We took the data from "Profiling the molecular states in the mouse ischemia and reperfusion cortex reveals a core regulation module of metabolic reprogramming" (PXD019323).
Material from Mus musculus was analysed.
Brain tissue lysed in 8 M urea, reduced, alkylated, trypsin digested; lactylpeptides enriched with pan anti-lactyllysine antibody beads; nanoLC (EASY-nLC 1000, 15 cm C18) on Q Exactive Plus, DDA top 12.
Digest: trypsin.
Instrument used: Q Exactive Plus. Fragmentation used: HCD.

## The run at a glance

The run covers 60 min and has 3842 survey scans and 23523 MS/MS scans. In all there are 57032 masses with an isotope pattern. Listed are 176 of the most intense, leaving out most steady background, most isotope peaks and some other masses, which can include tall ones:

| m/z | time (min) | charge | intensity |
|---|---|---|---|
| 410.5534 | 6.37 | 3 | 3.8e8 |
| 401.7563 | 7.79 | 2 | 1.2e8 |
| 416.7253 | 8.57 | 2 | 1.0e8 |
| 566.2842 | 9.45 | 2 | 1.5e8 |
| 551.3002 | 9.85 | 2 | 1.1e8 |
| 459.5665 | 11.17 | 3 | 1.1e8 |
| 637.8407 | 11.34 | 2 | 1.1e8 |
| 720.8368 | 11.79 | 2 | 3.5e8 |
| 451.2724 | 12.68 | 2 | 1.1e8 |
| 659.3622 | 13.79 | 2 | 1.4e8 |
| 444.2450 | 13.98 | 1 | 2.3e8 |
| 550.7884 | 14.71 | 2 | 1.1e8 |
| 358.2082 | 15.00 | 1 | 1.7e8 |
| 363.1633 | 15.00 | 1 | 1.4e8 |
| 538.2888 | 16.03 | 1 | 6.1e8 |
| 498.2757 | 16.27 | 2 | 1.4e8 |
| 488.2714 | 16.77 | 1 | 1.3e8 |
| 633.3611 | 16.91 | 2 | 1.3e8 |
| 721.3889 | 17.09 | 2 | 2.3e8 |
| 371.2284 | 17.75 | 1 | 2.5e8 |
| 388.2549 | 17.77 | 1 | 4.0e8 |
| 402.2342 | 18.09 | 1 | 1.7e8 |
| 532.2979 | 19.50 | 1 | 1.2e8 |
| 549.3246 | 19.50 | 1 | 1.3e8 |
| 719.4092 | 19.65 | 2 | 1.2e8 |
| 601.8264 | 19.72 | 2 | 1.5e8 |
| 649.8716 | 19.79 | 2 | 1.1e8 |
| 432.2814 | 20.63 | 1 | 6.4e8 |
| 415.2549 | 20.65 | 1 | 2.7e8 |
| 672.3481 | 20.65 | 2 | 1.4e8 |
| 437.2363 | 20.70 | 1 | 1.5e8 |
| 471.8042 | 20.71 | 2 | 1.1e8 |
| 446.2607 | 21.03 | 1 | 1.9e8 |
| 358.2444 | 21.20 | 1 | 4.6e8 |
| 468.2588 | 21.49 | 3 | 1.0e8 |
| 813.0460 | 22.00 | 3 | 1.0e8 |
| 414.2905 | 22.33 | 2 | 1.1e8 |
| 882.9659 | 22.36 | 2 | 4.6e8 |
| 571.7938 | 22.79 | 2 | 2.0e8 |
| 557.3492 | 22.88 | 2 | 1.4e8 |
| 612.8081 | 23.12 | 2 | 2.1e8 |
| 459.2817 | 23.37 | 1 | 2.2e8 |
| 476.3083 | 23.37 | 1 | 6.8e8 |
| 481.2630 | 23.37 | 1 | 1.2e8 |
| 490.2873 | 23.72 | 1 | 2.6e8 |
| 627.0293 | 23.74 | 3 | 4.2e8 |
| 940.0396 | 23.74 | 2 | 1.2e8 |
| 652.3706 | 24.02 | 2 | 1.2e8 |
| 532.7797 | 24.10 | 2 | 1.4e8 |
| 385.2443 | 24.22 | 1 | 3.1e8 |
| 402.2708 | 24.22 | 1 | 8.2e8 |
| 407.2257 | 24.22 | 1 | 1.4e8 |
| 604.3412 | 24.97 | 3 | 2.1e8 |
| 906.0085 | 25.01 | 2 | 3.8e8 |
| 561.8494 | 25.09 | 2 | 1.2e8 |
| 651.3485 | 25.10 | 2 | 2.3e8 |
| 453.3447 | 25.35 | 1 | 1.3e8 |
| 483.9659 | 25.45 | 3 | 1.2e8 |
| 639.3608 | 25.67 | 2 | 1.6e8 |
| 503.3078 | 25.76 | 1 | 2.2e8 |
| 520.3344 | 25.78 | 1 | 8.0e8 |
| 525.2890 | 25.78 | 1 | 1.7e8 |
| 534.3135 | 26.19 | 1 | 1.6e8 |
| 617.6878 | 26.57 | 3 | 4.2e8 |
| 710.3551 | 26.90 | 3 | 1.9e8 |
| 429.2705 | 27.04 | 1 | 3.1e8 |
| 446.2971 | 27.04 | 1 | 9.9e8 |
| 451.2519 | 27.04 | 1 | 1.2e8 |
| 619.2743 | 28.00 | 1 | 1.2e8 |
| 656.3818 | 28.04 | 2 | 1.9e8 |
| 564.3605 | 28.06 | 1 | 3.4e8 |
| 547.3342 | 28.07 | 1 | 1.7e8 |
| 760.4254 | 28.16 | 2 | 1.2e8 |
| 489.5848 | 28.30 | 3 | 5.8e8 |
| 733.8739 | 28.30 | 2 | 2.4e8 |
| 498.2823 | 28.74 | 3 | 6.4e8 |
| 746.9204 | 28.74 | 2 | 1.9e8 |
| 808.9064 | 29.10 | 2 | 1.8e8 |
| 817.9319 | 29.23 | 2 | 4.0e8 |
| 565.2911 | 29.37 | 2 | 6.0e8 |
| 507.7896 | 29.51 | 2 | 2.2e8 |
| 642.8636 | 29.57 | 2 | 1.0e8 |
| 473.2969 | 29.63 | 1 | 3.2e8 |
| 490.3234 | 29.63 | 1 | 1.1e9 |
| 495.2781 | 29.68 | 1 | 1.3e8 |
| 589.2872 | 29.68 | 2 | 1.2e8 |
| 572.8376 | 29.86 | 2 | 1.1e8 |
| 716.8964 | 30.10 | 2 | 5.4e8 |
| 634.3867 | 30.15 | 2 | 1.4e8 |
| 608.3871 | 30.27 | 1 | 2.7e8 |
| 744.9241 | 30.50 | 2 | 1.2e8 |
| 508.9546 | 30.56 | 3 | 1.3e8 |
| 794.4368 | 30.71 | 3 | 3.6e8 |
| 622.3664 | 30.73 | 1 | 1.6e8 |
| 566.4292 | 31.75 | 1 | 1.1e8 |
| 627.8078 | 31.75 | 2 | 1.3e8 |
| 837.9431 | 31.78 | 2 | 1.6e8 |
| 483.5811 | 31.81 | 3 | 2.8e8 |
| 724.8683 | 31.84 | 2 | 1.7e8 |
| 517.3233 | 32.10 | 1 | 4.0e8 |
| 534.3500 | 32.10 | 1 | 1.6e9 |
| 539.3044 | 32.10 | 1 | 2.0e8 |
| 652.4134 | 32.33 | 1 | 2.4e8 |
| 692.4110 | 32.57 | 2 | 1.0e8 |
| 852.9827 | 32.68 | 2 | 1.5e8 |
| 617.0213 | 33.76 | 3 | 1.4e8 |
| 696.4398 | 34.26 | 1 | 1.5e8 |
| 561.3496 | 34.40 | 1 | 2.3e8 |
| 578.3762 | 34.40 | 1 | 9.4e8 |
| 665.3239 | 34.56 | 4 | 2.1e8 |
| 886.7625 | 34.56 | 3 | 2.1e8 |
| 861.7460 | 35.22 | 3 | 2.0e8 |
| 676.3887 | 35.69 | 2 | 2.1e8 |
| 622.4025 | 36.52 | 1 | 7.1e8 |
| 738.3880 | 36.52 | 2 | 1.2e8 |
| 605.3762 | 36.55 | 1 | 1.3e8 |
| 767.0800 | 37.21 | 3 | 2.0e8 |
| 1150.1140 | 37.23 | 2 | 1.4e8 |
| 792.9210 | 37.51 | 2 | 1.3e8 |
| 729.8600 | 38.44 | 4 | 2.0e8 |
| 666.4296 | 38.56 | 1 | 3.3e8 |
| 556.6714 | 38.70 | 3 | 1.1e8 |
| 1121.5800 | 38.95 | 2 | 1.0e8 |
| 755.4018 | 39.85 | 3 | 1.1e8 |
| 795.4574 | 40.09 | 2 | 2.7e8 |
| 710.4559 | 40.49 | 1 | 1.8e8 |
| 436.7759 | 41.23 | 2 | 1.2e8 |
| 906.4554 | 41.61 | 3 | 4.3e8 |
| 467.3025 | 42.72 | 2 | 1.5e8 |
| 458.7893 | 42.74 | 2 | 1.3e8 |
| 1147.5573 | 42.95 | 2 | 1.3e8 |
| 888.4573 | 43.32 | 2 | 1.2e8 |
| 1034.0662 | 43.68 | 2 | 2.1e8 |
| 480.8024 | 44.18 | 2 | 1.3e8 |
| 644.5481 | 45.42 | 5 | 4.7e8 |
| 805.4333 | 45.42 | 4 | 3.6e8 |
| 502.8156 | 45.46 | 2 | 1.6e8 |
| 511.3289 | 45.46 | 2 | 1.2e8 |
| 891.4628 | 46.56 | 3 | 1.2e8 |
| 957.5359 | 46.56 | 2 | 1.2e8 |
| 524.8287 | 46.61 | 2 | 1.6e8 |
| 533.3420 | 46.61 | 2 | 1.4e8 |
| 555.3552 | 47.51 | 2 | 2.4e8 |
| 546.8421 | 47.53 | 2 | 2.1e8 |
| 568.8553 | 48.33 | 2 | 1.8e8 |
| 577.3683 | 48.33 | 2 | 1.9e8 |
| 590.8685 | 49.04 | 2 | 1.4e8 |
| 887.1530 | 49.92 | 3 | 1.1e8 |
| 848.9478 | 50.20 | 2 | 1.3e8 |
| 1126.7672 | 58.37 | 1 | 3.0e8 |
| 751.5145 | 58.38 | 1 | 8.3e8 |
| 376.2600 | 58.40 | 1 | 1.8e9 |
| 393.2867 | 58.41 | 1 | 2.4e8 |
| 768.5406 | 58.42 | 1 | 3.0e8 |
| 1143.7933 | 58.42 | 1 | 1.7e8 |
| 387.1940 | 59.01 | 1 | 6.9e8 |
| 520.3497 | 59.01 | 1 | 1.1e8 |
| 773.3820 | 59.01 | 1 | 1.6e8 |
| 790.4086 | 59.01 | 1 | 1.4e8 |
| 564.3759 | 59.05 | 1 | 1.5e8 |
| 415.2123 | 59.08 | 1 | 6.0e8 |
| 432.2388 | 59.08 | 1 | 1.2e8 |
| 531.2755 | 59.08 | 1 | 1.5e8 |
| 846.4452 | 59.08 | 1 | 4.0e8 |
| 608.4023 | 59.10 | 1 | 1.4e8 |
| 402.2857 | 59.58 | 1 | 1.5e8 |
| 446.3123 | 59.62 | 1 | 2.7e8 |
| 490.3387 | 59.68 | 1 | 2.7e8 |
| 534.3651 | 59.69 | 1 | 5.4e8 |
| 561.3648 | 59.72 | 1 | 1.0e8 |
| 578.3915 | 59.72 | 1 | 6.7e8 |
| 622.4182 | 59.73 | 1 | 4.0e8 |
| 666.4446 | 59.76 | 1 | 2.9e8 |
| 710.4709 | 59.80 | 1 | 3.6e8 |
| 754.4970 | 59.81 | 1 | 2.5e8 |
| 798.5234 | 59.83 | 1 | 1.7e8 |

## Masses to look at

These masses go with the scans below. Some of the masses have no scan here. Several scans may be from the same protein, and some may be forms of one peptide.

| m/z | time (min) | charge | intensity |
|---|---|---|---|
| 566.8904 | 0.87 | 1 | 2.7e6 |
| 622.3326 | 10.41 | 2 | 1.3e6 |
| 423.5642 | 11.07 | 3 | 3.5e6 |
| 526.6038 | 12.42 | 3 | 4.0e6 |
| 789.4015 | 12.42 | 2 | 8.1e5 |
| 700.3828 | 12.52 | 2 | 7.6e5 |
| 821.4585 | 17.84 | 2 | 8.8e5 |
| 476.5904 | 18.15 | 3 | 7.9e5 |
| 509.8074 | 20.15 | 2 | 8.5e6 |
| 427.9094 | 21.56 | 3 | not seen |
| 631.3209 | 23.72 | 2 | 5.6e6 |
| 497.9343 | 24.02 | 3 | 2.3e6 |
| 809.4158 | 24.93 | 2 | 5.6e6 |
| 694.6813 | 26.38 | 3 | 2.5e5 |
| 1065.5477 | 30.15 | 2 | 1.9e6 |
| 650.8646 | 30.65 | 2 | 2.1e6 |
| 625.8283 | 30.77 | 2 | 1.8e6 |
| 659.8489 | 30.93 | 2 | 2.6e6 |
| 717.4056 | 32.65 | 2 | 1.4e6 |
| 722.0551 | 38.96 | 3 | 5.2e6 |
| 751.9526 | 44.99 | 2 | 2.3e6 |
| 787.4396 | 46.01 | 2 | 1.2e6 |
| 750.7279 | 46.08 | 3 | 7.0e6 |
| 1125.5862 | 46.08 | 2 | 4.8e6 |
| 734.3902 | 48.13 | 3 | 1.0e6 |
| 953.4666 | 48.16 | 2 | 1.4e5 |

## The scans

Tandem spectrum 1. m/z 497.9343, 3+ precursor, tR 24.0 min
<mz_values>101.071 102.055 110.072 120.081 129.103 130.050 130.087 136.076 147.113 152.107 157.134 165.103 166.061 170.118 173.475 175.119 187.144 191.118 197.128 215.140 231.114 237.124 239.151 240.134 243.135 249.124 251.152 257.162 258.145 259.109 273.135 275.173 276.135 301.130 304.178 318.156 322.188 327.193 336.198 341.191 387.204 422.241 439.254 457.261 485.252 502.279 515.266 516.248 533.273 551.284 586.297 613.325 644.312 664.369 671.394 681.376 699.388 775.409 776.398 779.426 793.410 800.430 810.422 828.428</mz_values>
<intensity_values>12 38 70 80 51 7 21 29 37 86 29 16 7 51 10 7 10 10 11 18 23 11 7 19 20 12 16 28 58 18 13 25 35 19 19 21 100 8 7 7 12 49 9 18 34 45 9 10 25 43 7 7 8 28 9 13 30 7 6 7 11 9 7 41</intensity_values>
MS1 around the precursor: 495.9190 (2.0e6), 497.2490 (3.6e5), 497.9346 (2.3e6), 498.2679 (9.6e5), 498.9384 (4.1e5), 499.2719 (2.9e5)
Peak labels:
- 147.113: y1
- 275.173: y2
- 422.241: y3
- 551.284: y4
- 664.369: y5
- 793.410: y6
- 322.188: b3
- 485.252: b4
- 699.388: b5
- 828.428: b6
- 129.103: y1-H2O
- 130.087: y1-NH3
- 257.162: y2-H2O
- 258.145: y2-NH3
- 533.273: y4-H2O
- 304.178: b3-H2O
- 681.376: b5-H2O
- 341.191: b5-H2O++
- 810.422: b6-H2O
- 157.134: a2
- 671.394: a5
- 800.430: a6
- 215.140: int EL-CO
- 243.135: int EL
- 251.152: int LH
- 273.135: int HY-CO
- 276.135: int FQ
- 301.130: int HY
- 515.266: int HYK(hib)
- 101.071: imm Q
- 102.055: imm E
- 110.072: imm H
- 120.081: imm F
- 136.076: imm Y
Candidate peptides:
1) ALHYK(hib)ELEFQK, probability 90%
Source protein: Serine/threonine-protein kinase mTOR (Mtor, Q9JLN9)

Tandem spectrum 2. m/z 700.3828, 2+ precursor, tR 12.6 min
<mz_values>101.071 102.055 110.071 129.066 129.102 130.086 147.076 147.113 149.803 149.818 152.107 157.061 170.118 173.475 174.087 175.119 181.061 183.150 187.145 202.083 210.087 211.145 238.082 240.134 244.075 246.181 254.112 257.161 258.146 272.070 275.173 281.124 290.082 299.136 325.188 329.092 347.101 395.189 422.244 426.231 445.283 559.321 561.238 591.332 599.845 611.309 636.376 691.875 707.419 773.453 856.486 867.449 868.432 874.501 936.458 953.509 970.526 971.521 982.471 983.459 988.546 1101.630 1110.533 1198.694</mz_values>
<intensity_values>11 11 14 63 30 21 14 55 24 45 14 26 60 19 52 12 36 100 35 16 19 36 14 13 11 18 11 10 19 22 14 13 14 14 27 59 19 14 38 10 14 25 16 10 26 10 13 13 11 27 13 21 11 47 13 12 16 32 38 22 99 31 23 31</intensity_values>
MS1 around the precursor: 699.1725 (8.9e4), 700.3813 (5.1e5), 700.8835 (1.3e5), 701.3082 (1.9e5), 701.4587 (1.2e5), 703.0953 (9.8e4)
Peak labels:
- 147.113: y1
- 246.181: y2
- 445.283: y4
- 559.321: y5
- 773.453: y6
- 874.501: y7
- 988.546: y8
- 1101.630: y9
- 599.845: y10++
- 202.083: b2
- 299.136: b3
- 129.102: y1-H2O
- 130.086: y1-NH3
- 856.486: y7-H2O
- 970.526: y8-H2O
- 971.521: y8-NH3
- 591.332: y10-NH3++
- 281.124: b3-H2O
- 174.087: a2
- 691.875: precursor-NH3++
- 325.188: int PIN
- 101.071: imm Q
Candidate peptides:
1) NSPINTK(hib)NQAVK, probability 90%
Source protein: Actin-related protein 2/3 complex subunit 5-like protein (Arpc5l, Q9D898)

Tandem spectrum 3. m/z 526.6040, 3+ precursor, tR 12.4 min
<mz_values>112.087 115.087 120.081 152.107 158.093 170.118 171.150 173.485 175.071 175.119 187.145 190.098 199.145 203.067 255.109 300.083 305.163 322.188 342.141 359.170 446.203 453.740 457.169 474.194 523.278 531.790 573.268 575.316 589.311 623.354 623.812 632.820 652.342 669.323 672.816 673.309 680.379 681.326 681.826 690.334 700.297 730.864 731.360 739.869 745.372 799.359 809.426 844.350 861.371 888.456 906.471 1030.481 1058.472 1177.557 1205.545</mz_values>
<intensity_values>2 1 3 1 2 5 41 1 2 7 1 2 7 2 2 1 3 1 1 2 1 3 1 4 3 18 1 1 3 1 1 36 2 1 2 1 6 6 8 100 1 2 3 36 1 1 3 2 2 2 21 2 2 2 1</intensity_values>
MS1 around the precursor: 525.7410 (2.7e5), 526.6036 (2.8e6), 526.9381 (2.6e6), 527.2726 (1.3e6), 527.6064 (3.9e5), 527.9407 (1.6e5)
Peak labels:
- 175.119: y1
- 322.188: y2
- 623.354: y4
- 680.379: y5
- 809.426: y6
- 906.471: y7
- 453.740: y7++
- 531.790: y8++
- 632.820: y10++
- 690.334: y11++
- 739.869: y12++
- 199.145: b2
- 158.093: y1-NH3
- 305.163: y2-NH3
- 888.456: y7-H2O
- 523.278: y8-NH3++
- 623.812: y10-H2O++
- 681.326: y11-H2O++
- 681.826: y11-NH3++
- 730.864: y12-H2O++
- 731.360: y12-NH3++
- 171.150: a2
- 175.071: int DS-CO
- 203.067: int DS
- 359.170: int SDR
- 474.194: int DSDR
- 112.087: imm R-NH3
- 120.081: imm F
Candidate peptides:
1) VVDSDRPEGSK(hib)FR, probability 85%
2) none of these, probability 15%
Source protein: Cadherin-13 (Cdh13, Q9WTR5)

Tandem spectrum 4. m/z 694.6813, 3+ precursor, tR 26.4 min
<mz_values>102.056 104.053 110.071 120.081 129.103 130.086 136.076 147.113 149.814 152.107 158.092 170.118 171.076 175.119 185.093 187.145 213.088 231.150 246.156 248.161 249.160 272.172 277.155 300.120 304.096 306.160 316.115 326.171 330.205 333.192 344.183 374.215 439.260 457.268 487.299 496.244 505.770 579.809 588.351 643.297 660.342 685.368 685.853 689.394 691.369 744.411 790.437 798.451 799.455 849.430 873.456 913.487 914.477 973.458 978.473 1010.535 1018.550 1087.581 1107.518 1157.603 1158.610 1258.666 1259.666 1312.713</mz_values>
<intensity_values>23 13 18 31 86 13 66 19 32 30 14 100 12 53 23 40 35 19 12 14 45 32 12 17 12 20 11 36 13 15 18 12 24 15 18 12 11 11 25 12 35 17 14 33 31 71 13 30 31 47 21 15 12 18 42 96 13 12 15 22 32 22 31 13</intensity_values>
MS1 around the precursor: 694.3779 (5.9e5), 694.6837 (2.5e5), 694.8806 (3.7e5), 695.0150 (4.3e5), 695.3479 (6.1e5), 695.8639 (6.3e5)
Peak labels:
- 175.119: y1
- 246.156: y2
- 374.215: y3
- 487.299: y4
- 588.351: y5
- 689.394: y6
- 849.430: y7
- 978.473: y8
- 1107.518: y9
- 344.183: b2
- 457.268: b3
- 691.369: b5
- 790.437: b6
- 158.092: y1-NH3
- 326.171: b2-H2O
- 439.260: b3-H2O
- 102.056: a1
- 136.076: imm Y
Candidate peptides:
1) EK(hib)LYAVNAEEC(cam)TTLQAR, probability 90%
Source protein: Enoyl-CoA delta isomerase 2 (Eci2, Q9WUR2)

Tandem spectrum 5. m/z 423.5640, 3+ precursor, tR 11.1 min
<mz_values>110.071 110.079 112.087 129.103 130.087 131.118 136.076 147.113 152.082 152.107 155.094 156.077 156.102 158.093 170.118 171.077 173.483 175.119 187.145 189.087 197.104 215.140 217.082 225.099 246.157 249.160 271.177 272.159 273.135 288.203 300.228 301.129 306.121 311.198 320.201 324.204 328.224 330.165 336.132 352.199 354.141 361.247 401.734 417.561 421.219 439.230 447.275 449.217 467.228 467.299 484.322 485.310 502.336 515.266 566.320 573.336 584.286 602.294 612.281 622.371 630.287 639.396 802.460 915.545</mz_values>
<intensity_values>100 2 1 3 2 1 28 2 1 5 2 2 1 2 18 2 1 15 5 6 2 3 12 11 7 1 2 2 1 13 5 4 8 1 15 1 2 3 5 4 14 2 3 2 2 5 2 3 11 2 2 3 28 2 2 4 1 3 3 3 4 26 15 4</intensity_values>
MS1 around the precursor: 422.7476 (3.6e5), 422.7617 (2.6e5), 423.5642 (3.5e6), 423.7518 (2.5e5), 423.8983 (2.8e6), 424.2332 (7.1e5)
Peak labels:
- 175.119: y1
- 288.203: y2
- 502.336: y3
- 639.396: y4
- 320.201: y4++
- 802.460: y5
- 401.734: y5++
- 915.545: y6
- 225.099: b2
- 354.141: b3
- 467.228: b4
- 630.287: b5
- 158.093: y1-NH3
- 271.177: y2-NH3
- 484.322: y3-H2O
- 485.310: y3-NH3
- 622.371: y4-NH3
- 336.132: b3-H2O
- 449.217: b4-H2O
- 612.281: b5-H2O
- 197.104: a2
- 439.230: a4
- 602.294: a5
- 417.561: precursor-H2O+++
- 189.087: int SE-CO
- 217.082: int SE
- 273.135: int YH-CO
- 300.228: int K(hib)L-CO
- 301.129: int YH
- 324.204: int HK(hib)-CO
- 328.224: int K(hib)L
- 330.165: int SEI
- 352.199: int HK(hib)
- 515.266: int YHK(hib)
- 110.071: imm H
- 112.087: imm R-NH3
- 136.076: imm Y
Candidate peptides:
1) HSEIYHK(hib)LR, probability 90%
Source protein: Glycerophosphocholine cholinephosphodiesterase ENPP6 (Enpp6, Q8BGN3)

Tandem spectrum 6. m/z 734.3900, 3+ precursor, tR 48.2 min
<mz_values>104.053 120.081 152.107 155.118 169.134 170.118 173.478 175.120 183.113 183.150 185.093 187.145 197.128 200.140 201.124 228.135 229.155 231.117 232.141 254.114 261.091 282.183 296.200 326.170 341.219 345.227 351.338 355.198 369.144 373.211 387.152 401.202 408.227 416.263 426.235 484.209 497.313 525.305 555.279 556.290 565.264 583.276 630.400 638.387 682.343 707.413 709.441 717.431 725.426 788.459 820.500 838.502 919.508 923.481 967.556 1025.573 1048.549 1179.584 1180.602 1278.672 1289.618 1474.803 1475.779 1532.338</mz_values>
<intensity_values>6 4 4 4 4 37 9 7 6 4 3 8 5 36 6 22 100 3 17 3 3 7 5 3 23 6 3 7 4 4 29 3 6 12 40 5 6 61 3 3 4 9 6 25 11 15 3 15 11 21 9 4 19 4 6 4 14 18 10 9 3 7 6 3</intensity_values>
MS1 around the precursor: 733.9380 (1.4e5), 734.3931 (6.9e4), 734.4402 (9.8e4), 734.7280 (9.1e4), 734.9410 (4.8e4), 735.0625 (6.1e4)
Peak labels:
- 175.120: y1
- 232.141: y2
- 345.227: y3
- 416.263: y4
- 630.400: y5
- 717.431: y6
- 788.459: y7
- 919.508: y8
- 1048.549: y9
- 1179.584: y10
- 1278.672: y11
- 1474.803: y13
- 228.135: b2
- 341.219: b3
- 525.305: b5
- 923.481: b9
- 200.140: a2
- 497.313: a5
- 169.134: int PV-CO
- 185.093: int PS
- 197.128: int PV
- 231.117: int VM
- 261.091: int ME
- 296.200: int PVV
- 355.198: int ASK(hib)-H2O
- 373.211: int ASK(hib)
- 387.152: int PSSD
- 583.276: int PSSDPV
- 104.053: imm M
Candidate peptides:
1) NLLPSSDPVVMEMASK(hib)AIGR, probability 90%
Source protein: Serine/threonine-protein kinase mTOR (Mtor, Q9JLN9)

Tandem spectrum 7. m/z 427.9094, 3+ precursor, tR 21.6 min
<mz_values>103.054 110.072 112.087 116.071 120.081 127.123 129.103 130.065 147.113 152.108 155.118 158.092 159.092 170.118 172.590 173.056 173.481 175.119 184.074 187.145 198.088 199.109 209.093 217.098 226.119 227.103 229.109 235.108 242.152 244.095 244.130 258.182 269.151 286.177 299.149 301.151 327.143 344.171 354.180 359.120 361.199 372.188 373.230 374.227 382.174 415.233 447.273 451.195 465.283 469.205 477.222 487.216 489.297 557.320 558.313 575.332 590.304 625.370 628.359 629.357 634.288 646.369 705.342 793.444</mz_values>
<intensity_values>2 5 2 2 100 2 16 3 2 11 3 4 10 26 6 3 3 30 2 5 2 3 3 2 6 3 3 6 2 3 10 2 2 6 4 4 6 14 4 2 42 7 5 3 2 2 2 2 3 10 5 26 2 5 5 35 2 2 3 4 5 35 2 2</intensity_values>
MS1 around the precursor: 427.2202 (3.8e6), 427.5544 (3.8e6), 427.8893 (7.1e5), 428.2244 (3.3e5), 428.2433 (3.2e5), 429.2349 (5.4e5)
Peak labels:
- 175.119: y1
- 477.222: y4
- 590.304: y5
- 465.283: b3
- 158.092: y1-NH3
- 344.171: y6-NH3++
- 447.273: b3-H2O
- 110.072: imm H
- 112.087: imm R-NH3
Candidate peptides:
1) LK(hib)HLNLGMNR, probability 30%
2) none of these, probability 70%
Source protein: Ras suppressor protein 1 (Rsu1, Q01730), if the peptide is right

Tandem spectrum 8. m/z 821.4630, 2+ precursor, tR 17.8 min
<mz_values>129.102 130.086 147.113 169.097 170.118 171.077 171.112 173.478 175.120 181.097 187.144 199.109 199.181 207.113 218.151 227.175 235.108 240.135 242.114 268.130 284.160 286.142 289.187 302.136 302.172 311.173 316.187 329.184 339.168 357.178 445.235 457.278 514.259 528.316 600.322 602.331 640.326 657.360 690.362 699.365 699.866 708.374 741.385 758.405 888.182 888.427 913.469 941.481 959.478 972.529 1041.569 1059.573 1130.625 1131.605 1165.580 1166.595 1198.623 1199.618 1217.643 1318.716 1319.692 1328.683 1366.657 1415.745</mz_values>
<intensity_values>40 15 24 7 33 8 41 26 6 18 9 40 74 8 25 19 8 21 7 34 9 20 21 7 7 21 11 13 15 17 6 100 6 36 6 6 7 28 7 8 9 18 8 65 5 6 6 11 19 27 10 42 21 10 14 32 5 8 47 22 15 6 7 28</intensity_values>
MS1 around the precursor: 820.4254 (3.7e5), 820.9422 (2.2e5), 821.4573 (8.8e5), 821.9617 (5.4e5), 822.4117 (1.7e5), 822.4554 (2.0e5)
Peak labels:
- 147.113: y1
- 218.151: y2
- 289.187: y3
- 457.278: y5
- 528.316: y6
- 657.360: y7
- 758.405: y8
- 972.529: y9
- 1059.573: y10
- 1130.625: y11
- 1217.643: y12
- 1415.745: y14
- 708.374: y14++
- 227.175: b2
- 129.102: y1-H2O
- 130.086: y1-NH3
- 640.326: y7-NH3
- 741.385: y8-NH3
- 1041.569: y10-H2O
- 1199.618: y12-H2O
- 600.322: y12-H2O++
- 699.365: y14-H2O++
- 699.866: y14-NH3++
- 199.181: a2
- 169.097: int AP
- 171.112: int PT-CO
- 181.097: int PT-H2O
- 199.109: int PT
- 240.135: int APA
- 268.130: int PTS-H2O
- 284.160: int SK(hib)-H2O
- 286.142: int PTS
- 302.136: int TEA
- 302.172: int SK(hib)
- 311.173: int APAA
- 316.187: int K(hib)T
- 357.178: int PTSA
Candidate peptides:
1) IIPTSASK(hib)TEAPAAAK, probability 90%
Source protein: Vesicle-associated membrane protein-associated protein B (Vapb, Q9QY76)

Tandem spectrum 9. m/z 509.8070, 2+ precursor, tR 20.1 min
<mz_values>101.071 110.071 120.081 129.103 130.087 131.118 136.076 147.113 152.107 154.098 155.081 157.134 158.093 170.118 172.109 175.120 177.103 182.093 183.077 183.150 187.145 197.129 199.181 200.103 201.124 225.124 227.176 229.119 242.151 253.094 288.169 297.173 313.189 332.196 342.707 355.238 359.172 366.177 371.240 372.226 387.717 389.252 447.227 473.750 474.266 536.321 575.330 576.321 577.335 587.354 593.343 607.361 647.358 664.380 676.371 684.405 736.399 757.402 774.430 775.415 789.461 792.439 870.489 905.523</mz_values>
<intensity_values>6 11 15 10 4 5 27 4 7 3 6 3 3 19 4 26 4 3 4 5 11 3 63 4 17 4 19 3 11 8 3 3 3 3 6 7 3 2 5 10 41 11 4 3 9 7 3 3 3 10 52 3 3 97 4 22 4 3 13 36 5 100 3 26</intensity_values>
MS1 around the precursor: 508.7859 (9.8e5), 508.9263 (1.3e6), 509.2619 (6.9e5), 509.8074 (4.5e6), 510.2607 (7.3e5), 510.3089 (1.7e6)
Peak labels:
- 175.120: y1
- 389.252: y2
- 536.321: y3
- 593.343: y4
- 297.173: y4++
- 664.380: y5
- 792.439: y6
- 905.523: y7
- 227.176: b2
- 355.238: b3
- 158.093: y1-NH3
- 371.240: y2-H2O
- 372.226: y2-NH3
- 575.330: y4-H2O
- 576.321: y4-NH3
- 647.358: y5-NH3
- 775.415: y6-NH3
- 199.181: a2
- 172.109: int QA-CO
- 200.103: int QA
- 242.151: int LQ
- 313.189: int LQA
- 101.071: imm Q
- 120.081: imm F
Candidate peptides:
1) ILQAGFK(hib)R, probability 90%
Source protein: Microtubule-associated protein RP/EB family member 1 (Mapre1, Q61166)

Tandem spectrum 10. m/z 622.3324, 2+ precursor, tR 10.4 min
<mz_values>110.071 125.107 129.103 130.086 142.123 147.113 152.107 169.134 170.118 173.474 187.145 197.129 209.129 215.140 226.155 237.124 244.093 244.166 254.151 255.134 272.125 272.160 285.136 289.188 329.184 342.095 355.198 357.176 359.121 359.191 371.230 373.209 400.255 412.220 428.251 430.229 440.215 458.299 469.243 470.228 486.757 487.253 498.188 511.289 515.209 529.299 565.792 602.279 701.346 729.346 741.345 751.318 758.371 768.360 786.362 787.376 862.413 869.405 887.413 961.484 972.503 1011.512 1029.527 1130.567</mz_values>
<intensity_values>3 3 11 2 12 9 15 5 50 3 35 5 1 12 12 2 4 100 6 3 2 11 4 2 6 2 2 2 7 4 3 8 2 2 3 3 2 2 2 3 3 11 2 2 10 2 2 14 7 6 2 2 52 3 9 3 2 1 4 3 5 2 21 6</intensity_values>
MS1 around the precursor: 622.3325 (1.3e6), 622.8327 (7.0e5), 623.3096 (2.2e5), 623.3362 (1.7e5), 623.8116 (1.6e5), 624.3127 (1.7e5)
Peak labels:
- 147.113: y1
- 244.166: y2
- 359.191: y3
- 487.253: y4
- 602.279: y5
- 701.346: y6
- 758.371: y7
- 972.503: y8
- 486.757: y8++
- 1029.527: y9
- 1130.567: y10
- 565.792: y10++
- 215.140: b2
- 272.160: b3
- 129.103: y1-H2O
- 130.086: y1-NH3
- 226.155: y2-H2O
- 469.243: y4-H2O
- 470.228: y4-NH3
- 741.345: y7-NH3
- 1011.512: y9-H2O
- 197.129: b2-H2O
- 254.151: b3-H2O
- 187.145: a2
- 244.093: int DQ
- 272.125: int GVD
- 329.184: int GK(hib)G
- 355.198: int TGK(hib)-H2O
- 359.121: int DQD
- 371.230: int K(hib)GV
- 373.209: int TGK(hib)
- 428.251: int GK(hib)GV
- 430.229: int TGK(hib)G
Candidate peptides:
1) LTGK(hib)GVDQDPK, probability 90%
Source protein: Cadherin-13 (Cdh13, Q9WTR5)

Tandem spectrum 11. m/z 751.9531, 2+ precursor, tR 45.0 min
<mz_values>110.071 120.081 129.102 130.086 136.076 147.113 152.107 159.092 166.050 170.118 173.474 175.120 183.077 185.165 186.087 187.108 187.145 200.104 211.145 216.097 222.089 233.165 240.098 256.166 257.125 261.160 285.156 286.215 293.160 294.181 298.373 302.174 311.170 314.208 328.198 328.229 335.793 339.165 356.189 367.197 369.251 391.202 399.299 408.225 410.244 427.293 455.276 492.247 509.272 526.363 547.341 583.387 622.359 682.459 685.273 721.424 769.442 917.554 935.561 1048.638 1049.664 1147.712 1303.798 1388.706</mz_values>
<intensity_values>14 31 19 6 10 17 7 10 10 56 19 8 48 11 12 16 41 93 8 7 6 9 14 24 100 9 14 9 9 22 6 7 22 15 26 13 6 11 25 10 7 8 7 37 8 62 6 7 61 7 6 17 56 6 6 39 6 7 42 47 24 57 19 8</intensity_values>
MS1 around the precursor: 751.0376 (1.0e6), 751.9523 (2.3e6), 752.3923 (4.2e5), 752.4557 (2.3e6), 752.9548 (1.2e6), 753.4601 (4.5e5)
Peak labels:
- 147.113: y1
- 294.181: y2
- 408.225: y3
- 509.272: y4
- 622.359: y5
- 721.424: y6
- 935.561: y7
- 1048.638: y8
- 1147.712: y9
- 1303.798: y11
- 200.104: b2
- 257.125: b3
- 356.189: b4
- 129.102: y1-H2O
- 130.086: y1-NH3
- 391.202: y3-NH3
- 492.247: y4-NH3
- 917.554: y7-H2O
- 183.077: b2-NH3
- 240.098: b3-NH3
- 339.165: b4-NH3
- 328.198: a4
- 186.087: int QG
- 216.097: int TN
- 256.166: int GVV
- 285.156: int QGV
- 286.215: int K(hib)V-CO
- 314.208: int K(hib)V
- 369.251: int GVVL
- 427.293: int VLK(hib)
- 526.363: int VVLK(hib)
- 120.081: imm F
Candidate peptides:
1) AQGVVLK(hib)VLTNFK, probability 90%
Source protein: Actin-related protein 2/3 complex subunit 5-like protein (Arpc5l, Q9D898)

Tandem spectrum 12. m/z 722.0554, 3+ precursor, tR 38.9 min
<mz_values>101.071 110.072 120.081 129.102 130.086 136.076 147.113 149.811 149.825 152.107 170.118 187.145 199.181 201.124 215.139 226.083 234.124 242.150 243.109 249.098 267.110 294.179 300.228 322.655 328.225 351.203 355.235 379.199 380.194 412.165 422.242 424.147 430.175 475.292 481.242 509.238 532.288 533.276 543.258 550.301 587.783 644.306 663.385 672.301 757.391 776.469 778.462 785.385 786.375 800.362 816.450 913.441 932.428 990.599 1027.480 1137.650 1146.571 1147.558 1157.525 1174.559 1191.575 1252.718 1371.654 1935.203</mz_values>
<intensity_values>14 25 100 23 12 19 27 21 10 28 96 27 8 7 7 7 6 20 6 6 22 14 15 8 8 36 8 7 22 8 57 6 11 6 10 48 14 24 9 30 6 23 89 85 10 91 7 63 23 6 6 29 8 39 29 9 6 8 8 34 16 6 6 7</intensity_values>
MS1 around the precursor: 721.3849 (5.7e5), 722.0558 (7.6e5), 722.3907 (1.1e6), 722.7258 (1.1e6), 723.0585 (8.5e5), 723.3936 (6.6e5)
Peak labels:
- 147.113: y1
- 294.179: y2
- 351.203: y3
- 422.242: y4
- 550.301: y5
- 663.385: y6
- 776.469: y7
- 990.599: y8
- 380.194: b3
- 509.238: b4
- 672.301: b5
- 785.385: b6
- 913.441: b7
- 1027.480: b8
- 1174.559: b9
- 587.783: b9++
- 129.102: y1-H2O
- 130.086: y1-NH3
- 533.276: y5-NH3
- 1157.525: b9-NH3
- 1371.654: b10-NH3
- 215.139: a2
- 481.242: a4
- 644.306: a5
- 757.391: a6
- 242.150: int IQ
- 243.109: int QN
- 249.098: int EH-H2O
- 267.110: int EH
- 300.228: int K(hib)I-CO
- 328.225: int K(hib)I
- 355.235: int ILQ
- 412.165: int HEY-H2O
- 430.175: int HEY
- 475.292: int FK(hib)I
- 543.258: int HEYI
- 101.071: imm Q
- 110.072: imm H
- 120.081: imm F
- 136.076: imm Y
Candidate peptides:
1) LEHEYIQNFK(hib)ILQAGFK, probability 90%
Source protein: Microtubule-associated protein RP/EB family member 1 (Mapre1, Q61166)

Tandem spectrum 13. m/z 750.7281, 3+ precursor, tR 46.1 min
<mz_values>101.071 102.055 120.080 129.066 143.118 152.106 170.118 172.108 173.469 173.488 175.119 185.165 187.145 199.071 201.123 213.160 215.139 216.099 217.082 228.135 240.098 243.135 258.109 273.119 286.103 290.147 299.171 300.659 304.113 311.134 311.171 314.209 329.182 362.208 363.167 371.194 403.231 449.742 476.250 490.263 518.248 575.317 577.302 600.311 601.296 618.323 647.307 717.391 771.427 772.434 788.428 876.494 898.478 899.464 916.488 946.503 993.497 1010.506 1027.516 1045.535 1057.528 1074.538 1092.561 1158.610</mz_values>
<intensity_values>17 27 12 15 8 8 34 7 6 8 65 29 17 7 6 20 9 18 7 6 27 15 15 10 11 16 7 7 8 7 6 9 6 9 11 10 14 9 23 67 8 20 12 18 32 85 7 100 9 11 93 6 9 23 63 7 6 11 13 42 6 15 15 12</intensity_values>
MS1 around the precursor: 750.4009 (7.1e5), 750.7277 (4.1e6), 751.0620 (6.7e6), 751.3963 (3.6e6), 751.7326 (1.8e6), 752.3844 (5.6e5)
Peak labels:
- 175.119: y1
- 290.147: y2
- 403.231: y3
- 490.263: y4
- 618.323: y5
- 717.391: y6
- 788.428: y7
- 916.488: y8
- 1045.535: y9
- 1158.610: y10
- 213.160: b2
- 314.209: b3
- 575.317: b5
- 876.494: b7
- 1092.561: b9
- 273.119: y2-NH3
- 600.311: y5-H2O
- 601.296: y5-NH3
- 300.659: y5-H2O++
- 898.478: y8-H2O
- 899.464: y8-NH3
- 449.742: y8-H2O++
- 1027.516: y9-H2O
- 1010.506: y17-H2O++
- 772.434: b6-NH3
- 1074.538: b9-H2O
- 185.165: a2
- 187.145: int LT-CO
- 199.071: int SE-H2O
- 201.123: int SL
- 215.139: int LT
- 216.099: int TN
- 217.082: int SE
- 228.135: int VQ
- 240.098: int EQ-H2O
- 243.135: int EI
- 258.109: int EQ
- 286.103: int SSE-H2O
- 299.171: int QAV
- 304.113: int SSE
- 311.171: int LTN-H2O
- 329.182: int LTN
- 362.208: int FK(hib)
- 363.167: int TNF
- 371.194: int IEQ
- 476.250: int NFK(hib)
- 518.248: int K(hib)SSE
- 577.302: int TNFK(hib)
- 101.071: imm Q
- 102.055: imm E
- 120.080: imm F
Candidate peptides:
1) VLTNFK(hib)SSEIEQAVQSLDR, probability 90%
Source protein: Actin-related protein 2/3 complex subunit 5-like protein (Arpc5l, Q9D898)

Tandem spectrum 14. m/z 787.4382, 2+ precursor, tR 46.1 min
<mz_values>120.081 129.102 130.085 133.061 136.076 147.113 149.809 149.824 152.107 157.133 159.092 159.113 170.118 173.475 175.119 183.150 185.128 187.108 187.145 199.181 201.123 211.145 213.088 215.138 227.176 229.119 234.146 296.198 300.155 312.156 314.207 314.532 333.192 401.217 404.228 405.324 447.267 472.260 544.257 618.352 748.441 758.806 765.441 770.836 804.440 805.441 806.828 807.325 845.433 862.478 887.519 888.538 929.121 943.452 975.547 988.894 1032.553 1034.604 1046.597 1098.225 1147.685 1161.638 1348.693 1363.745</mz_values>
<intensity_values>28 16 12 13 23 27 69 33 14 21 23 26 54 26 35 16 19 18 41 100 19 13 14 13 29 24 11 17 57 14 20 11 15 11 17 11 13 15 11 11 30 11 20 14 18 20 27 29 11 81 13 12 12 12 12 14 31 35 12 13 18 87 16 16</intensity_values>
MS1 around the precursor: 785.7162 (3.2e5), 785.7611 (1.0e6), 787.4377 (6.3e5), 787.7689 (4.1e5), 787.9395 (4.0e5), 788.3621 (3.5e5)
Peak labels:
- 147.113: y1
- 333.192: y2
- 404.228: y3
- 618.352: y4
- 804.440: y5
- 1032.553: y7
- 227.176: b2
- 314.207: b3
- 129.102: y1-H2O
- 130.085: y1-NH3
- 296.198: b3-H2O
- 199.181: a2
- 159.092: imm W
Candidate peptides:
1) LISVEDLWK(hib)AWK, probability 90%
Source protein: Stromal interaction molecule 1 (Stim1, P70302)

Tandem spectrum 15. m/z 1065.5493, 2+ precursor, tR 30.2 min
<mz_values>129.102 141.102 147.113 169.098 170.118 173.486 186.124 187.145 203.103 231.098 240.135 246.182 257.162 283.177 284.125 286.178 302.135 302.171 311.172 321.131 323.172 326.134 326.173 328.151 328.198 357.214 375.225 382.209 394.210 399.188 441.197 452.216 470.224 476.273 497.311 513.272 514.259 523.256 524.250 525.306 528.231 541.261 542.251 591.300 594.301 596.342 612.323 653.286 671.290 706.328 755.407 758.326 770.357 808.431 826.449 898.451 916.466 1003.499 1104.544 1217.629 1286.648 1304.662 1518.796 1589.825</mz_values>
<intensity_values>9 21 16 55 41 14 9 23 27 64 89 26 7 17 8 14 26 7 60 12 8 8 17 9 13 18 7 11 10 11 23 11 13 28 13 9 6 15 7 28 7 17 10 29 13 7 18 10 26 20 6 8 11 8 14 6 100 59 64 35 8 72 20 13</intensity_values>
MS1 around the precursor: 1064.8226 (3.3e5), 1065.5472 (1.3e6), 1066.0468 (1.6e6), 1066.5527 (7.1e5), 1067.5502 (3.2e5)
Peak labels:
- 147.113: y1
- 246.182: y2
- 375.225: y3
- 476.273: y4
- 591.300: y5
- 706.328: y6
- 916.466: y8
- 1003.499: y9
- 1104.544: y10
- 1217.629: y11
- 1304.662: y12
- 1518.796: y13
- 1589.825: y14
- 231.098: b2
- 302.135: b3
- 399.188: b4
- 470.224: b5
- 541.261: b6
- 129.102: y1-H2O
- 357.214: y3-H2O
- 898.451: y8-H2O
- 1286.648: y12-H2O
- 284.125: b3-H2O
- 452.216: b5-H2O
- 523.256: b6-H2O
- 203.103: a2
- 141.102: int AP-CO
- 169.098: int AP
- 240.135: int APA
- 286.178: int AK(hib)
- 302.171: int K(hib)S
- 311.172: int APAA
- 326.173: int PLD
- 441.197: int PLDD
- 525.306: int PAAAK(hib)
- 542.251: int PLDDT
- 671.290: int PLDDTE
Candidate peptides:
1) TEAPAAAK(hib)SLTSPLDDTEVK, probability 90%
Source protein: Vesicle-associated membrane protein-associated protein B (Vapb, Q9QY76)

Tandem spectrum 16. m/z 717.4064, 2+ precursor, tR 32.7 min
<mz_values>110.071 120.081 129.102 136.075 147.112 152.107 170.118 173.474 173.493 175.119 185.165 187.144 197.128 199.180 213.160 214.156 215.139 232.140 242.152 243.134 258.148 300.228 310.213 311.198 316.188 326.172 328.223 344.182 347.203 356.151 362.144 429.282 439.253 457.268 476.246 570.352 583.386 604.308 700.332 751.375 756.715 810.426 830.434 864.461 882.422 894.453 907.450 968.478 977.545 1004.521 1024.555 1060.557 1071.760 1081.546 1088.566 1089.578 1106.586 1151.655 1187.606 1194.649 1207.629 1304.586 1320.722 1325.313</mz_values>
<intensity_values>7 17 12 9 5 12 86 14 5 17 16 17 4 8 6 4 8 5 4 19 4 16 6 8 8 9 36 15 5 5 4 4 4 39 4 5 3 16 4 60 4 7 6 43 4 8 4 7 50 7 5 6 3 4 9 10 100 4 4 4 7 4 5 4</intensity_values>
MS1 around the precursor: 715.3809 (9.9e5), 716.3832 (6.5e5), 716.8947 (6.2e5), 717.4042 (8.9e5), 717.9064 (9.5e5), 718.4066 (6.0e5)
Peak labels:
- 175.119: y1
- 347.203: y3
- 476.246: y4
- 604.308: y5
- 751.375: y6
- 864.461: y7
- 977.545: y8
- 1106.586: y9
- 1320.722: y10
- 328.223: b2
- 457.268: b3
- 570.352: b4
- 310.213: b2-H2O
- 311.198: b2-NH3
- 439.253: b3-H2O
- 300.228: a2
- 215.139: int EL-CO
- 243.134: int EL
- 316.188: int K(hib)E-CO
- 326.172: int K(hib)E-H2O
- 344.182: int K(hib)E
- 120.081: imm F
Candidate peptides:
1) LK(hib)ELIFQETAR, probability 90%
Source protein: Mitogen-activated protein kinase 3 (Mapk3, Q63844)

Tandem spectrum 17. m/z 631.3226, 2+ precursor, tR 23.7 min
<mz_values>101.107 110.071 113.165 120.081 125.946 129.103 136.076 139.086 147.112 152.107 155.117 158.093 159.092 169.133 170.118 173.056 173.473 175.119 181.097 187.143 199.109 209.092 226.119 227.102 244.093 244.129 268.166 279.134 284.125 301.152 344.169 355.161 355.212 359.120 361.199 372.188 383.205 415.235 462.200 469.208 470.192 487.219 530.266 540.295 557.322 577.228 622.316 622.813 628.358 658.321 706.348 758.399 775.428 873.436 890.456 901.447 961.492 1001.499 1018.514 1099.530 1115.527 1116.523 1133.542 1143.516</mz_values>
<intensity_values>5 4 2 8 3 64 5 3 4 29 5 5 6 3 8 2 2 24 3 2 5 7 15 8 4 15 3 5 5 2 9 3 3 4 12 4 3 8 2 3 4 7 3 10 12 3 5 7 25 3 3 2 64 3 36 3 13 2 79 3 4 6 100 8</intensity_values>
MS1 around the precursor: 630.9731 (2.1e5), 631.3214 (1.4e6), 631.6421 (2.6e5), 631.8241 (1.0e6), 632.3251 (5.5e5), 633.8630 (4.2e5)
Peak labels:
- 175.119: y1
- 890.456: y7
- 1018.514: y8
- 1133.542: y9
- 244.129: b2
- 372.188: b3
- 158.093: y1-NH3
- 301.152: y5-H2O++
- 873.436: y7-NH3
- 1115.527: y9-H2O
- 1116.523: y9-NH3
- 226.119: b2-H2O
- 227.102: b2-NH3
- 355.161: b3-NH3
- 101.107: a1
- 622.316: precursor-H2O++
- 622.813: precursor-NH3++
- 244.093: int DQ
Candidate peptides:
1) KDQGK(hib)DSELR, probability 35%
2) none of these, probability 65%
Source protein: Ventral anterior homeobox 1 (Vax1, Q2NKI2), if the peptide is right

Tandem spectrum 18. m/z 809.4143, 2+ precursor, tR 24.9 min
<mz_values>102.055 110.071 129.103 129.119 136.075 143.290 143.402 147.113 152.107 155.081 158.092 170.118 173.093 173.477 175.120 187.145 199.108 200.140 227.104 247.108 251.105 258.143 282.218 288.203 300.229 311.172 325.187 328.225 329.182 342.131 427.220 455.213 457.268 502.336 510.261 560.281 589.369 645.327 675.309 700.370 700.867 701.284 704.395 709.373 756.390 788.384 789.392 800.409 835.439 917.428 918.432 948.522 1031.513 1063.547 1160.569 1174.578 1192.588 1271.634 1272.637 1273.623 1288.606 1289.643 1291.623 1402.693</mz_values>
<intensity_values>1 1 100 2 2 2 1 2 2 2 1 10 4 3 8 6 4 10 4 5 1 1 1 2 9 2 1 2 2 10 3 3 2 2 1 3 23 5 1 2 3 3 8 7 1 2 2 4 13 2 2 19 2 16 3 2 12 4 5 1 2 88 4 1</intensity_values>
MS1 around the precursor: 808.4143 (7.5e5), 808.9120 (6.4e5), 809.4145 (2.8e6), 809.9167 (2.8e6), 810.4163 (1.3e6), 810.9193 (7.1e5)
Peak labels:
- 175.120: y1
- 288.203: y2
- 502.336: y3
- 589.369: y4
- 704.395: y5
- 835.439: y6
- 948.522: y7
- 1063.547: y8
- 1192.588: y9
- 1289.643: y10
- 645.327: y10++
- 709.373: y11++
- 329.182: b3
- 158.092: y1-NH3
- 1174.578: y9-H2O
- 1271.634: y10-H2O
- 700.370: y11-H2O++
- 311.172: b3-H2O
- 102.055: a1
- 173.093: a2
- 800.409: precursor-H2O++
- 199.108: int PE-CO
- 200.140: int AK
- 227.104: int PE
- 300.229: int K(hib)L-CO
- 328.225: int K(hib)L
- 342.131: int PED
- 455.213: int PEDL
- 701.284: int PEDLMD
- 700.867: y11-H2O++ 13C
- 1272.637: y10-H2O 13C
Candidate peptides:
1) EAKPEDLMDSK(hib)LR, probability 90%
Source protein: Vesicle-associated membrane protein-associated protein B (Vapb, Q9QY76)

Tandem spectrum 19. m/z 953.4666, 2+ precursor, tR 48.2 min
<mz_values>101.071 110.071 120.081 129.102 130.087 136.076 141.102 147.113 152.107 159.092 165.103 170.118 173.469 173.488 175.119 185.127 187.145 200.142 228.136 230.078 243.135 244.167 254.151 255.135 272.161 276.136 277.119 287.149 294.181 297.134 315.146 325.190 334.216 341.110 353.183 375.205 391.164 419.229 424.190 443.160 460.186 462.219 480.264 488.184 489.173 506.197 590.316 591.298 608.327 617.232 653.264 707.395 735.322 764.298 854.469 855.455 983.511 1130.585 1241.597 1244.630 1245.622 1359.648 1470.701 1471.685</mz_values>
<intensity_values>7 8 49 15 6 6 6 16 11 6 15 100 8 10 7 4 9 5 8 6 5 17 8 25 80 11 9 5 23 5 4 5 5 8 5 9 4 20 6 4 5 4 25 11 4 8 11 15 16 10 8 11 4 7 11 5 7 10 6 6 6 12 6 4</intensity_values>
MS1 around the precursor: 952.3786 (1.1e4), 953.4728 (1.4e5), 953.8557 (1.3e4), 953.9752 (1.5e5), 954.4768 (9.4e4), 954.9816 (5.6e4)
Peak labels:
- 147.113: y1
- 294.181: y2
- 480.264: y3
- 608.327: y4
- 707.395: y5
- 854.469: y6
- 983.511: y7
- 1130.585: y8
- 1244.630: y9
- 1359.648: y10
- 272.161: b2
- 419.229: b3
- 462.219: b7++
- 129.102: y1-H2O
- 130.087: y1-NH3
- 590.316: y4-H2O
- 591.298: y4-NH3
- 1470.701: y11-NH3
- 254.151: b2-H2O
- 255.135: b2-NH3
- 244.167: a2
- 200.142: int VQ-CO
- 228.136: int VQ
- 230.078: int DN
- 276.136: int FQ
- 277.119: int FE
- 315.146: int QW
- 375.205: int FVQ
- 391.164: int FQD
- 424.190: int FEF
- 101.071: imm Q
- 120.081: imm F
- 159.092: imm W
Candidate peptides:
1) GK(hib)FQDNFEFVQWFK, probability 90%
Source protein: Microtubule-associated protein RP/EB family member 1 (Mapre1, Q61166)

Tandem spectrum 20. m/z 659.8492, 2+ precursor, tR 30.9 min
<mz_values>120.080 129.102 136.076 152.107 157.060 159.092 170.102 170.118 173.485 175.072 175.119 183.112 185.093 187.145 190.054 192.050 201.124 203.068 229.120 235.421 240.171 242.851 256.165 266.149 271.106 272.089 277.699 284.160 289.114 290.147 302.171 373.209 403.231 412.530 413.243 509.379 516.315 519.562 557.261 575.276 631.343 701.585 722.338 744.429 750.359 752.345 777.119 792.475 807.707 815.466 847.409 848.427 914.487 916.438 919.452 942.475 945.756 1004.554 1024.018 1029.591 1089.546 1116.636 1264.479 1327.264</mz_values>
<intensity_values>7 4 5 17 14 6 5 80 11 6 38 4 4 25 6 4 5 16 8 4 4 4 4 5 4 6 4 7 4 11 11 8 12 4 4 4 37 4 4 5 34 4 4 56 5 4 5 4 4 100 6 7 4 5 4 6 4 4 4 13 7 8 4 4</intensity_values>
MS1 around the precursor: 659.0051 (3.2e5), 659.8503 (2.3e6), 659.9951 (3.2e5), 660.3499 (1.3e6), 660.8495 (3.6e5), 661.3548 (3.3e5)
Peak labels:
- 175.119: y1
- 290.147: y2
- 403.231: y3
- 516.315: y4
- 631.343: y5
- 744.429: y6
- 815.466: y7
- 1029.591: y8
- 1116.636: y9
- 203.068: b2
- 575.276: b5
- 272.089: b3-H2O
- 557.261: b5-H2O
- 175.072: a2
- 201.124: int LD-CO
- 229.120: int LD
- 284.160: int SK(hib)-H2O
- 302.171: int SK(hib)
- 373.209: int SK(hib)A
- 413.243: int ALDL
Candidate peptides:
1) SDSK(hib)ALDLLDR, probability 90%
Source protein: Mitogen-activated protein kinase 3 (Mapk3, Q63844)

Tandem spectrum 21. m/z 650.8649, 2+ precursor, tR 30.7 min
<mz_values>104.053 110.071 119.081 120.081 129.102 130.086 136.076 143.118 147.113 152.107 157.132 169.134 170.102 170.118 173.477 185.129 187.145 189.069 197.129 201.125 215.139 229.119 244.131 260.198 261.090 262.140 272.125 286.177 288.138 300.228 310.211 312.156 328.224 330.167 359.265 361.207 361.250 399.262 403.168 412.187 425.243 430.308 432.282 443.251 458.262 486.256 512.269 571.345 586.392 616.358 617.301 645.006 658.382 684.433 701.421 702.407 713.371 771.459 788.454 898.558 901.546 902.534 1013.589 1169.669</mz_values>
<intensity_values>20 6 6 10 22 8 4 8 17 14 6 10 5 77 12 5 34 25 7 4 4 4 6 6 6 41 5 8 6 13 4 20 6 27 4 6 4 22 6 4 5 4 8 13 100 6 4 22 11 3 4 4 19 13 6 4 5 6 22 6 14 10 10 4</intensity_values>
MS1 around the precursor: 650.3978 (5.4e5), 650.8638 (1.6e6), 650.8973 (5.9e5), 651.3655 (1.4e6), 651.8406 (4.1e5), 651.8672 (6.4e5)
Peak labels:
- 147.113: y1
- 262.140: y2
- 361.207: y3
- 458.262: y4
- 571.345: y5
- 286.177: y5++
- 684.433: y6
- 898.558: y7
- 1013.589: y8
- 1169.669: y10
- 189.069: b2
- 288.138: b3
- 403.168: b4
- 617.301: b5
- 129.102: y1-H2O
- 130.086: y1-NH3
- 244.131: y2-H2O
- 272.125: int GVD
- 310.211: int IPV
- 312.156: int PVD
- 425.243: int IPVD
- 443.251: int DK(hib)I
- 486.256: int GVDK(hib)
- 104.053: imm M
Candidate peptides:
1) MGVDK(hib)IIPVDK, probability 90%
Source protein: Microtubule-associated protein RP/EB family member 1 (Mapre1, Q61166)

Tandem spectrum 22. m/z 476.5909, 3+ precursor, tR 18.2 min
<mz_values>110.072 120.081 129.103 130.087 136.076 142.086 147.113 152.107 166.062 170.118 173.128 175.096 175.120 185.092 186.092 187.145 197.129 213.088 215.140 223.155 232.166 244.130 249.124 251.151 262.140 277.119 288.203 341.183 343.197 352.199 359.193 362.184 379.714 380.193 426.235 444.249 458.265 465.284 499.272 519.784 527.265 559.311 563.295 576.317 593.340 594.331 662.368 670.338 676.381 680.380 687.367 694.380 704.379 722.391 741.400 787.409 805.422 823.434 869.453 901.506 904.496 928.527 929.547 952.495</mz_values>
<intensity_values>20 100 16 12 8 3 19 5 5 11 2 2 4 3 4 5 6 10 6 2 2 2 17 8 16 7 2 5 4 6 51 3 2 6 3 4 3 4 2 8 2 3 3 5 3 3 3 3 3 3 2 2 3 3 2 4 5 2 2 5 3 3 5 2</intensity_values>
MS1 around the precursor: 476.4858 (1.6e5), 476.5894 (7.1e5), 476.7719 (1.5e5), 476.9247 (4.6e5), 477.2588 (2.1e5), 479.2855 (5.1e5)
Peak labels:
- 147.113: y1
- 262.140: y2
- 359.193: y3
- 458.265: y4
- 559.311: y5
- 687.367: y6
- 901.506: y7
- 519.784: y8++
- 277.119: b2
- 527.265: b4
- 741.400: b5
- 869.453: b6
- 129.103: y1-H2O
- 130.087: y1-NH3
- 244.130: y2-H2O
- 341.183: y3-H2O
- 670.338: y6-NH3
- 952.495: b7-H2O
- 249.124: a2
- 185.092: int PD-CO
- 197.129: int VP
- 213.088: int PD
- 223.155: int IH-CO
- 251.151: int IH
- 343.197: int K(hib)Q
- 352.199: int HK(hib)
- 362.184: int EIH-H2O
- 380.193: int EIH
- 426.235: int QTVP
- 444.249: int K(hib)QT
- 465.284: int IHK(hib)
- 593.340: int IHK(hib)Q
- 110.072: imm H
- 120.081: imm F
Candidate peptides:
1) FEIHK(hib)QTVPDK, probability 90%
Source protein: Cadherin-13 (Cdh13, Q9WTR5)

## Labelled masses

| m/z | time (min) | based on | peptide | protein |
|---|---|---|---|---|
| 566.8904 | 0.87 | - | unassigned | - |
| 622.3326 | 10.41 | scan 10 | LTGK(hib)GVDQDPK | Cdh13 |
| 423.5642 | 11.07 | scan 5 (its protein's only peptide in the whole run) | HSEIYHK(hib)LR | Enpp6 (rests on one peptide) |
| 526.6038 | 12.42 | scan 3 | VVDSDRPEGSK(hib)FR | Cdh13 |
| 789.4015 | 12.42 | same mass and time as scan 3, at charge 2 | VVDSDRPEGSK(hib)FR | Cdh13 |
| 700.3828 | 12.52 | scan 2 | NSPINTK(hib)NQAVK | Arpc5l |
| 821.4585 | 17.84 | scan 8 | IIPTSASK(hib)TEAPAAAK | Vapb |
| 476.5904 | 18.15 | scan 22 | FEIHK(hib)QTVPDK | Cdh13 |
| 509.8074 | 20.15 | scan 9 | ILQAGFK(hib)R | Mapre1 |
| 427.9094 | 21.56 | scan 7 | LK(hib)HLNLGMNR (only a guess) | Rsu1, if the peptide is right |
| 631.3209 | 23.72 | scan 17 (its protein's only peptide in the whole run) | KDQGK(hib)DSELR (only a guess) | Vax1, if the peptide is right (rests on one peptide) |
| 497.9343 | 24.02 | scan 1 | ALHYK(hib)ELEFQK | Mtor |
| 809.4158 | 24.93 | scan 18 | EAKPEDLMDSK(hib)LR | Vapb |
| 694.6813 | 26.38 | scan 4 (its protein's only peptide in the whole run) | EK(hib)LYAVNAEEC(cam)TTLQAR | Eci2 (rests on one peptide) |
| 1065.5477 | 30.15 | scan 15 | TEAPAAAK(hib)SLTSPLDDTEVK | Vapb |
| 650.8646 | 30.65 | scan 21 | MGVDK(hib)IIPVDK | Mapre1 |
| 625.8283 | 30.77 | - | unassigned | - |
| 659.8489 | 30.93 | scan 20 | SDSK(hib)ALDLLDR | Mapk3 |
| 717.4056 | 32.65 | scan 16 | LK(hib)ELIFQETAR | Mapk3 |
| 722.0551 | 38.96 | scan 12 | LEHEYIQNFK(hib)ILQAGFK | Mapre1 |
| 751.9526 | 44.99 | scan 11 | AQGVVLK(hib)VLTNFK | Arpc5l |
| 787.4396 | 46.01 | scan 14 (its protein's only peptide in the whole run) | LISVEDLWK(hib)AWK | Stim1 (rests on one peptide) |
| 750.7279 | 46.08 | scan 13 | VLTNFK(hib)SSEIEQAVQSLDR | Arpc5l |
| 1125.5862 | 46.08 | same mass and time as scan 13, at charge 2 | VLTNFK(hib)SSEIEQAVQSLDR | Arpc5l |
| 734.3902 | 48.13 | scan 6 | NLLPSSDPVVMEMASK(hib)AIGR | Mtor |
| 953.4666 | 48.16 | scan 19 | GK(hib)FQDNFEFVQWFK | Mapre1 |

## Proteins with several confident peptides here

- Scans 1 and 6: 2 peptides of Serine/threonine-protein kinase mTOR (Mtor, Q9JLN9). These scans cover residues 113-132 and 1396-1406 of its 2549 residues.
- Scans 2, 11 and 13: 3 peptides of Actin-related protein 2/3 complex subunit 5-like protein (Arpc5l, Q9D898). These scans cover residues 63-74 and 77-102 of its 153 residues.
- Scans 3, 10 and 22: 3 peptides of Cadherin-13 (Cdh13, Q9WTR5). These scans cover residues 162-185 and 620-630 of its 714 residues.
- Scans 8, 15 and 18: 3 peptides of Vesicle-associated membrane protein-associated protein B (Vapb, Q9QY76). These scans cover residues 108-120 and 140-167 of its 243 residues.
- Scans 9, 12, 19 and 21: 4 peptides of Microtubule-associated protein RP/EB family member 1 (Mapre1, Q61166). These scans cover residues 67-95 and 99-112 of its 268 residues.
- Scans 16 and 20: 2 peptides of Mitogen-activated protein kinase 3 (Mapk3, Q63844). These scans cover residues 300-310 and 361-371 of its 380 residues.